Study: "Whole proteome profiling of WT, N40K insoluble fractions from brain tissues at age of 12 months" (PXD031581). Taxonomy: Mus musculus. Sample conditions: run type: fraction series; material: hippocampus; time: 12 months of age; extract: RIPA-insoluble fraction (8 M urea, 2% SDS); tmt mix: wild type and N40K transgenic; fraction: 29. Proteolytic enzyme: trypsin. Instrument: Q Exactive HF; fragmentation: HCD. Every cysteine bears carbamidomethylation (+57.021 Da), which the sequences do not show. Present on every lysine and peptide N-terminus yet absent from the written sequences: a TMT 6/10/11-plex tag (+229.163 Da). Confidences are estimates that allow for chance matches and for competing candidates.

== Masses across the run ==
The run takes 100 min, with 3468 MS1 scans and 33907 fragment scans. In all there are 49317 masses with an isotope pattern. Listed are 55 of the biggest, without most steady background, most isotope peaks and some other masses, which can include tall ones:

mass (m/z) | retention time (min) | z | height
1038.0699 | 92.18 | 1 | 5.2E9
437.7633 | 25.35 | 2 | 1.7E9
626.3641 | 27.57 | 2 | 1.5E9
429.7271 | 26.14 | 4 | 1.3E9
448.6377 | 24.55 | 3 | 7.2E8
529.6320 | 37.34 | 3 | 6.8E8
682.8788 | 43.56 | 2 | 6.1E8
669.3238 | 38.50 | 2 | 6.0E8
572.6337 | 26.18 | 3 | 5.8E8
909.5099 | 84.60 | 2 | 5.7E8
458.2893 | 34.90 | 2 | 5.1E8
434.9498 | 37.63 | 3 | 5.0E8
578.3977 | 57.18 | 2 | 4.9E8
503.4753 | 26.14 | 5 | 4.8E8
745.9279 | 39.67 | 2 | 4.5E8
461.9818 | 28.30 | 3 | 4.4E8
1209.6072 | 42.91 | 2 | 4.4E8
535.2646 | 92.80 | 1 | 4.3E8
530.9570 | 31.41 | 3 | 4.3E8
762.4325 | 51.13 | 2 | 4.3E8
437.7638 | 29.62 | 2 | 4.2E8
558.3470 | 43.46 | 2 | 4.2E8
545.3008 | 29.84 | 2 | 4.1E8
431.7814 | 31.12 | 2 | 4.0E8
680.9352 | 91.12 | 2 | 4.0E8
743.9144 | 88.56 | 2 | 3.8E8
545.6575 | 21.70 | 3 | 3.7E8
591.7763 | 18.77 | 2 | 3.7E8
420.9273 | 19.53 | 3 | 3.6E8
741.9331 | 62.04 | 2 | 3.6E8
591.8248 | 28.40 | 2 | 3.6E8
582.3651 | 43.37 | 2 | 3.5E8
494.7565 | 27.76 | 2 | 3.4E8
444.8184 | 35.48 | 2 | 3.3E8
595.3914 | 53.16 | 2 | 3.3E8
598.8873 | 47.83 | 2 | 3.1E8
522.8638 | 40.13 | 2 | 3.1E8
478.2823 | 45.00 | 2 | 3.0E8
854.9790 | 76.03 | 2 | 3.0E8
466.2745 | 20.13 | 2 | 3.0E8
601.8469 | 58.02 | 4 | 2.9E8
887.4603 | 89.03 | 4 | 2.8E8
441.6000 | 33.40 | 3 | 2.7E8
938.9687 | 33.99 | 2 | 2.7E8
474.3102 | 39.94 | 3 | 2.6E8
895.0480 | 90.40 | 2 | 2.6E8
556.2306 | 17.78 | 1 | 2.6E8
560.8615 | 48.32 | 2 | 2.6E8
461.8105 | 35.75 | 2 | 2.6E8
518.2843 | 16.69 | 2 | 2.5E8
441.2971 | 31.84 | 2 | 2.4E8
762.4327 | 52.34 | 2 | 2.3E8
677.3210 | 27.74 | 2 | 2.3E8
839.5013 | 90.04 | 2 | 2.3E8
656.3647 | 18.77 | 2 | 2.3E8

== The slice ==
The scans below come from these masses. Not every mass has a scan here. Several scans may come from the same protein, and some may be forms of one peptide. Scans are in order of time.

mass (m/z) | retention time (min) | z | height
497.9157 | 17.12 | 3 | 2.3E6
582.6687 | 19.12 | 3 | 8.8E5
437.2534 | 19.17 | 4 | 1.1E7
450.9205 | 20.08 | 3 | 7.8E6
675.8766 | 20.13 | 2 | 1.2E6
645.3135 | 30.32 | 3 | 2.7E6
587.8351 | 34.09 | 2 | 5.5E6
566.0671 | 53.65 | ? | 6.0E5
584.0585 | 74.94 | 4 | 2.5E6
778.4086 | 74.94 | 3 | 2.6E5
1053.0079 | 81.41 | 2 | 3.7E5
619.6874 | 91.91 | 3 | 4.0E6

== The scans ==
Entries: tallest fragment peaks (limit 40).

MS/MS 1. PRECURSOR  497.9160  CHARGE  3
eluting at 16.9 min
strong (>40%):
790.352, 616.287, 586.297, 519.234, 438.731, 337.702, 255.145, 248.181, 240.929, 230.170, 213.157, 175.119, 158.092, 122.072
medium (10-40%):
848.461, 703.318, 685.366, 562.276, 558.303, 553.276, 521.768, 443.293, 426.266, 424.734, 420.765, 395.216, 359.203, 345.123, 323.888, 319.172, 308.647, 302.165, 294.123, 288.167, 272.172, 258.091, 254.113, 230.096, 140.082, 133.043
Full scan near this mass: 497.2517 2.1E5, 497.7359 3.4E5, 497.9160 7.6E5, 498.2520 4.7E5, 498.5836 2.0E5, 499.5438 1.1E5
Potential peptides:
- RGCVSSPCSPR	99%
Protein: Tsc22 domain family, member 4 (Tsc22d4, D3YZZ4)
Assignments: 133.043 -> imm C(cam); 158.092 -> y1-NH3; 175.119 -> y1; 230.096 -> internal-PC-CO; 230.170 -> whole tag; 255.145 -> y2-NH3; 258.091 -> internal-PC; 272.172 -> y2; 302.165 -> b3++; 308.647 -> y5++; 345.123 -> internal-SPC; 359.203 -> y3; 395.216 -> b5++; 426.266 -> b2-NH3; 438.731 -> b6++; 443.293 -> b2; 519.234 -> y4; 586.297 -> b3-NH3; 616.287 -> y5; 685.366 -> b4-NH3; 703.318 -> y6; 790.352 -> y7

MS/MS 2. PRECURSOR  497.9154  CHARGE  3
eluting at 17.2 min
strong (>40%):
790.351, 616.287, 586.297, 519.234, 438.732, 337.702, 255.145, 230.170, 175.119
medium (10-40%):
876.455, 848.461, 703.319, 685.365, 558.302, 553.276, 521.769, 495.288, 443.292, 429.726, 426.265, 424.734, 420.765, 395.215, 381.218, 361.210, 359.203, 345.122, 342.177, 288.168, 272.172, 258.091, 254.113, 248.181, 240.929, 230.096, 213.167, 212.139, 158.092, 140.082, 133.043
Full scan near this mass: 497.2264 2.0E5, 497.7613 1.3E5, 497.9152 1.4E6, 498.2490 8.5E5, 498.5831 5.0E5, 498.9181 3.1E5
The same precursor as scan 1 and at about the same time. The peaks in common include that scan's b6++, y1, y2, y3, y4, y5, y6 and y7.
Potential peptides:
- RGCVSSPCSPR	98%
Protein: Tsc22 domain family, member 4 (Tsc22d4, D3YZZ4)
Assignments: 133.043 -> imm C(cam); 158.092 -> y1-NH3; 175.119 -> y1; 230.096 -> internal-PC-CO; 230.170 -> whole tag; 255.145 -> y2-NH3; 258.091 -> internal-PC; 272.172 -> y2; 342.177 -> y3-NH3; 345.122 -> internal-SPC; 359.203 -> y3; 395.215 -> b5++; 426.265 -> b2-NH3; 429.726 -> b6-H2O++; 438.732 -> b6++; 443.292 -> b2; 519.234 -> y4; 586.297 -> b3-NH3; 616.287 -> y5; 685.365 -> b4-NH3; 703.319 -> y6; 790.351 -> y7; 848.461 -> a6; 876.455 -> b6

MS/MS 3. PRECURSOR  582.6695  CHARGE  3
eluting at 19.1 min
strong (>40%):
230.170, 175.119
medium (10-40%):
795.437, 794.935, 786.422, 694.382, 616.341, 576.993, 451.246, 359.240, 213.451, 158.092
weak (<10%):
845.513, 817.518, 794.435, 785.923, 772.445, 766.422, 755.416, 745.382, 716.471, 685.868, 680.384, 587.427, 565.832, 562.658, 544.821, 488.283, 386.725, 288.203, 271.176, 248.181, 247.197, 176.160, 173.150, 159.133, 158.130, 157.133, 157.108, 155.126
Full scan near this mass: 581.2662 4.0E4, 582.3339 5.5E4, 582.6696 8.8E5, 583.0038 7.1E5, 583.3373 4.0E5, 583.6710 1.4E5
Potential peptides:
- KEEERQEALR	99%
Protein: Complexin-2 (Cplx2, P84086) (or a close relative)
Assignments: 157.108 -> y1-H2O; 158.092 -> y1-NH3; 175.119 -> y1; 230.170 -> whole tag; 271.176 -> y2-NH3; 288.203 -> y2; 359.240 -> y3; 386.725 -> y6++; 451.246 -> y7++; 488.283 -> y4; 565.832 -> b5++; 576.993 -> parent-NH3+++; 587.427 -> b1; 616.341 -> y5; 685.868 -> b7-NH3++; 694.382 -> b7++; 716.471 -> b2; 755.416 -> y6-NH3; 772.445 -> y6; 817.518 -> a3; 845.513 -> b3

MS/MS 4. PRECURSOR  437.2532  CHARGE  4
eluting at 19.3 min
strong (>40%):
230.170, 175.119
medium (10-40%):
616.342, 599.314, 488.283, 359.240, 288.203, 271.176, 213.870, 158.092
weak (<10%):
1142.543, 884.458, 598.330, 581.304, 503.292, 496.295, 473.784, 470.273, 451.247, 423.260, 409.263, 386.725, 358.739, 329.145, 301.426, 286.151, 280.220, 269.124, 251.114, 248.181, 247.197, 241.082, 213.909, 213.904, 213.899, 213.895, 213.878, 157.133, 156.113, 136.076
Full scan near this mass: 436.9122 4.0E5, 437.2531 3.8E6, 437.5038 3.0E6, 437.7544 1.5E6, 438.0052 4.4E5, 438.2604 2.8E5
Same neutral mass as scan 3, in a different charge state and at about the same time. Recurring here: scan 3's y1, y2, y3, y4, y5, y6++ and y7++.
Potential peptides:
- KEEERQEALR	99%
Protein: Complexin-2 (Cplx2, P84086) (or a close relative)
Assignments: 158.092 -> y1-NH3; 175.119 -> y1; 230.170 -> whole tag; 271.176 -> y2-NH3; 286.151 -> internal-ER; 288.203 -> y2; 329.145 -> internal-QEA; 358.739 -> b2++; 359.240 -> y3; 386.725 -> y6++; 423.260 -> b3++; 451.247 -> y7++; 470.273 -> y4-H2O; 488.283 -> y4; 598.330 -> y5-H2O; 599.314 -> y5-NH3; 616.342 -> y5; 884.458 -> y7-NH3; 1142.543 -> y9-NH3

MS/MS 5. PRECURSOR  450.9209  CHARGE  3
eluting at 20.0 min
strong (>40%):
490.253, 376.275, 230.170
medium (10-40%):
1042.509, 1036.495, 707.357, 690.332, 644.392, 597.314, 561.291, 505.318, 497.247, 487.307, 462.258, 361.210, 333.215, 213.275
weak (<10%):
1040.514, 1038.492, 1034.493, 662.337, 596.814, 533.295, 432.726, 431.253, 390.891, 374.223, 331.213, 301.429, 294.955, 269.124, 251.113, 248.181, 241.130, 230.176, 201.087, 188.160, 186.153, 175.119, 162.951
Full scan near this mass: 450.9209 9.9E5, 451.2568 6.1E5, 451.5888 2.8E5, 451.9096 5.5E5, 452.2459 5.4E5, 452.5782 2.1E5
Potential peptides:
- MEAEREK	98%
Protein: Complexin-2 (Cplx2, P84086)
Assignments: 201.087 -> internal-EA; 230.170 -> whole tag; 331.213 -> y3++; 333.215 -> a1; 361.210 -> b1; 376.275 -> y1; 431.253 -> y5++; 462.258 -> a2; 487.307 -> y2-H2O; 490.253 -> b2; 505.318 -> y2; 533.295 -> a3; 561.291 -> b3; 644.392 -> y3-NH3; 662.337 -> a4; 690.332 -> b4

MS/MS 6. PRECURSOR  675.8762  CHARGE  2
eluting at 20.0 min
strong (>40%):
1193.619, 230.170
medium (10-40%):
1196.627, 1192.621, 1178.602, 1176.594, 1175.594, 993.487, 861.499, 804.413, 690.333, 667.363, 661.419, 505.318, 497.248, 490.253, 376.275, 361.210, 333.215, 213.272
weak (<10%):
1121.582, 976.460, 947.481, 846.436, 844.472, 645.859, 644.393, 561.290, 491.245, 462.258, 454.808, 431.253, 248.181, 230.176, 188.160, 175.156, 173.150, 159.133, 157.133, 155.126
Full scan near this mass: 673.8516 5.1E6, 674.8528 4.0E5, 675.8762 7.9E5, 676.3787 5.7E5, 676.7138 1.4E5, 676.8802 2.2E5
Same neutral mass as scan 5, in a different charge state and at about the same time. Shared peaks include that scan's b1, b2, b3, b4, y1, y2 and y5++.
Potential peptides:
- MEAEREK	99%
Protein: Complexin-2 (Cplx2, P84086)
Assignments: 230.170 -> whole tag; 333.215 -> a1; 361.210 -> b1; 376.275 -> y1; 431.253 -> y5++; 462.258 -> a2; 490.253 -> b2; 505.318 -> y2; 561.290 -> b3; 644.393 -> y3-NH3; 661.419 -> y3; 667.363 -> parent-NH3++; 690.333 -> b4; 844.472 -> y5-NH3; 846.436 -> b5; 861.499 -> y5

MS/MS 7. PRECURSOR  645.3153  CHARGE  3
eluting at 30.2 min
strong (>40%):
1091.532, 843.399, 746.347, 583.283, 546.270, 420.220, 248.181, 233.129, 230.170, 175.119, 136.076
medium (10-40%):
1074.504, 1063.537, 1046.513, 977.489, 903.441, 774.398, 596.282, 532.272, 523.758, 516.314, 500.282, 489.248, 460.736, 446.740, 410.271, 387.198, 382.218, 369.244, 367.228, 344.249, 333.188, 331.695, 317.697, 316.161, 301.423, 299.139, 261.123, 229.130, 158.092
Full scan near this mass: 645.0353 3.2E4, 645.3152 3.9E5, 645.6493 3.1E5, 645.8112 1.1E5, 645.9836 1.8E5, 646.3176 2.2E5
Potential peptides:
- RFEEEGNPYYSSAR	99%
Protein: Methylcrotonoyl-CoA carboxylase beta chain, mitochondrial (Mccc2, Q3ULD5)
Assignments: 136.076 -> imm Y; 158.092 -> y1-NH3; 175.119 -> y1; 229.130 -> y2-NH3; 230.170 -> whole tag; 233.129 -> internal-PY-CO; 261.123 -> internal-PY; 316.161 -> y3-NH3; 331.695 -> b3++; 333.188 -> y3; 420.220 -> y4; 460.736 -> b5++; 489.248 -> b6++; 516.314 -> b2-NH3; 546.270 -> b7++; 583.283 -> y5; 746.347 -> y6; 774.398 -> b4-NH3; 843.399 -> y7; 903.441 -> b5-NH3; 977.489 -> b6; 1063.537 -> a7; 1074.504 -> b7-NH3; 1091.532 -> b7

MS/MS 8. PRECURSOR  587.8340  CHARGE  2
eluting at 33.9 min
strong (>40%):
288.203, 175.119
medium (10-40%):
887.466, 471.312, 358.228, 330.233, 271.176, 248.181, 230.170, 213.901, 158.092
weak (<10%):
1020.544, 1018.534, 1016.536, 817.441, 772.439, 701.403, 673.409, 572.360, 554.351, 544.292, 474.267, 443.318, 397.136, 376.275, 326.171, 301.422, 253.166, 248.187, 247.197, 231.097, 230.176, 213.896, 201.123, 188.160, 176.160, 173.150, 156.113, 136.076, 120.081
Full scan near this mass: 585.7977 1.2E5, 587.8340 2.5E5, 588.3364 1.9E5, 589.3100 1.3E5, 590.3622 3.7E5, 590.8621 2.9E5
Potential peptides:
- QLTEADLR	99%
Protein: MAGUK p55 subfamily member 2 (Mpp2, Q9WV34)
Assignments: 158.092 -> y1-NH3; 175.119 -> y1; 230.170 -> whole tag; 231.097 -> internal-TE; 271.176 -> y2-NH3; 288.203 -> y2; 330.233 -> a1; 358.228 -> b1; 443.318 -> a2; 471.312 -> b2; 474.267 -> y4; 554.351 -> b3-H2O; 572.360 -> b3; 673.409 -> a4; 701.403 -> b4; 772.439 -> b5; 817.441 -> y7; 887.466 -> b6

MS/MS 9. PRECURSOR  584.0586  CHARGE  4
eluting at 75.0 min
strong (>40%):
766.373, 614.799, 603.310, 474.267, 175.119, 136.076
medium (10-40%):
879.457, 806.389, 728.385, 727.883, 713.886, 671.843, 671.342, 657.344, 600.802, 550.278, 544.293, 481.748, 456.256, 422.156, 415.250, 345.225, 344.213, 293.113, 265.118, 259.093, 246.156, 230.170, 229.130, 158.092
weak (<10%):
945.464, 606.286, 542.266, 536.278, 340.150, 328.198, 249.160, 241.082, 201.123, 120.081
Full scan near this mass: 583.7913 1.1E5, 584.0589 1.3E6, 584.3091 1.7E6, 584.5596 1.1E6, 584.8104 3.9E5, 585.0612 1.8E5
Potential peptides:
- NAEFDRHELLIYEEVAR	99%
Protein: MAGUK p55 subfamily member 2 (Mpp2, Q9WV34)
Assignments: 120.081 -> imm F; 136.076 -> imm Y; 158.092 -> y1-NH3; 175.119 -> y1; 229.130 -> y2-NH3; 230.170 -> whole tag; 241.082 -> internal-EE-H2O; 246.156 -> y2; 259.093 -> internal-EE; 265.118 -> internal-YE-CO; 293.113 -> internal-YE; 328.198 -> y3-NH3; 344.213 -> b1; 345.225 -> y3; 415.250 -> b2; 422.156 -> internal-YEE; 456.256 -> y4-H2O; 474.267 -> y4; 481.748 -> b6++; 544.293 -> b3; 550.278 -> b7++; 603.310 -> y5; 606.286 -> b8-NH3++; 614.799 -> b8++; 671.342 -> b9++; 671.843 -> b9++ 13C; 727.883 -> b10++; 728.385 -> b10++ 13C; 766.373 -> y6; 806.389 -> b5; 879.457 -> y7; 945.464 -> b6-NH3

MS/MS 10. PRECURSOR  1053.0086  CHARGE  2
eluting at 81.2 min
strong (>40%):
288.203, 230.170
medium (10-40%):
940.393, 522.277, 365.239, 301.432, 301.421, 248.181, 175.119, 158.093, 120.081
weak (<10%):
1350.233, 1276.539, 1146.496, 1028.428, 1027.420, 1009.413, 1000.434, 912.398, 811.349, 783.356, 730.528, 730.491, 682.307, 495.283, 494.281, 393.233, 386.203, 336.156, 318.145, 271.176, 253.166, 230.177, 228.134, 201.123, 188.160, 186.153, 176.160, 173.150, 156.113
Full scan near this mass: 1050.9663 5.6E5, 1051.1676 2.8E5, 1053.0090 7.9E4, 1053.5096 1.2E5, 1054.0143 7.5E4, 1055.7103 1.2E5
Potential peptides:
- YECEESFTTLNVDIR	99%
Protein: Ubiquitin carboxyl-terminal hydrolase 9X (Usp9x, P70398) (or a close relative)
Assignments: 120.081 -> imm F; 158.093 -> y1-NH3; 175.119 -> y1; 228.134 -> internal-LN; 230.170 -> whole tag; 271.176 -> y2-NH3; 288.203 -> y2; 318.145 -> internal-SFT-H2O; 336.156 -> internal-SFT; 365.239 -> a1; 386.203 -> y3-NH3; 393.233 -> b1; 494.281 -> a2; 522.277 -> b2; 682.307 -> b3; 783.356 -> a4; 811.349 -> b4; 912.398 -> a5; 940.393 -> b5; 1009.413 -> b6-H2O; 1027.420 -> b6; 1028.428 -> b6 13C

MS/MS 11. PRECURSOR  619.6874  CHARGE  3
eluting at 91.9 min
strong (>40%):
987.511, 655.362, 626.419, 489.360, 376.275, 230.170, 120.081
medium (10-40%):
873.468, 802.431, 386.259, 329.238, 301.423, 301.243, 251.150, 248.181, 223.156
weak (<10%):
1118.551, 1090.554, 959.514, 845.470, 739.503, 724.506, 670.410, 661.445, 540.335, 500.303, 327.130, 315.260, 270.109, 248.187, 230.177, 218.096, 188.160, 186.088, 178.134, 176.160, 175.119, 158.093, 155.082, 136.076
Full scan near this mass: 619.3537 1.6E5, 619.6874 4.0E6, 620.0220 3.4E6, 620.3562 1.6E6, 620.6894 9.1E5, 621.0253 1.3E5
Potential peptides:
- VGPGDFANMLHLK	99%
Protein: Leucine rich repeat protein 2, neuronal (Lrrn2, Q6PHP6)
Assignments: 120.081 -> imm F; 155.082 -> internal-GP; 158.093 -> internal-AN-CO; 186.088 -> internal-AN; 223.156 -> internal-LH-CO; 230.170 -> whole tag; 251.150 -> internal-LH; 270.109 -> internal-PGD; 301.243 -> a1; 327.130 -> internal-GPGD; 329.238 -> b1; 376.275 -> y1; 386.259 -> b2; 489.360 -> y2; 540.335 -> b4; 626.419 -> y3; 655.362 -> b5; 739.503 -> y4; 802.431 -> b6; 845.470 -> a7; 873.468 -> b7; 959.514 -> a8; 987.511 -> b8; 1090.554 -> a9; 1118.551 -> b9

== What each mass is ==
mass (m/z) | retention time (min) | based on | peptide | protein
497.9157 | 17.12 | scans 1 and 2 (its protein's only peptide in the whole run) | RGCVSSPCSPR | Tsc22d4 (rests on one peptide)
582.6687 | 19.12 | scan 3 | KEEERQEALR | Cplx2 (or a close relative)
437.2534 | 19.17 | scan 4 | KEEERQEALR | Cplx2 (or a close relative)
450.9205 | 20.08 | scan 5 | MEAEREK | Cplx2
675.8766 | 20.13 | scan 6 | MEAEREK | Cplx2
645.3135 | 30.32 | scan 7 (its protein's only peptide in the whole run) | RFEEEGNPYYSSAR | Mccc2 (rests on one peptide)
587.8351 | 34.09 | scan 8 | QLTEADLR | Mpp2
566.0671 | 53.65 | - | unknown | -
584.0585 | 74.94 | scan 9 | NAEFDRHELLIYEEVAR | Mpp2
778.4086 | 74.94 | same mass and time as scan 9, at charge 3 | NAEFDRHELLIYEEVAR | Mpp2
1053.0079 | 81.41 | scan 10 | YECEESFTTLNVDIR | Usp9x (or a close relative)
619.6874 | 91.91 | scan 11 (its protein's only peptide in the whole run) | VGPGDFANMLHLK | Lrrn2 (rests on one peptide)

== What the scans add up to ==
- Scans 3, 4, 5 and 6: 2 peptides of Complexin-2 (Cplx2, P84086). These scans cover residues 33-42 and 55-61 of its 134 residues. 1 of the peptides could also come from a close relative.
- Scans 8 and 9: 2 peptides of MAGUK p55 subfamily member 2 (Mpp2, Q9WV34). These scans cover residues 328-344 and 492-499 of its 552 residues.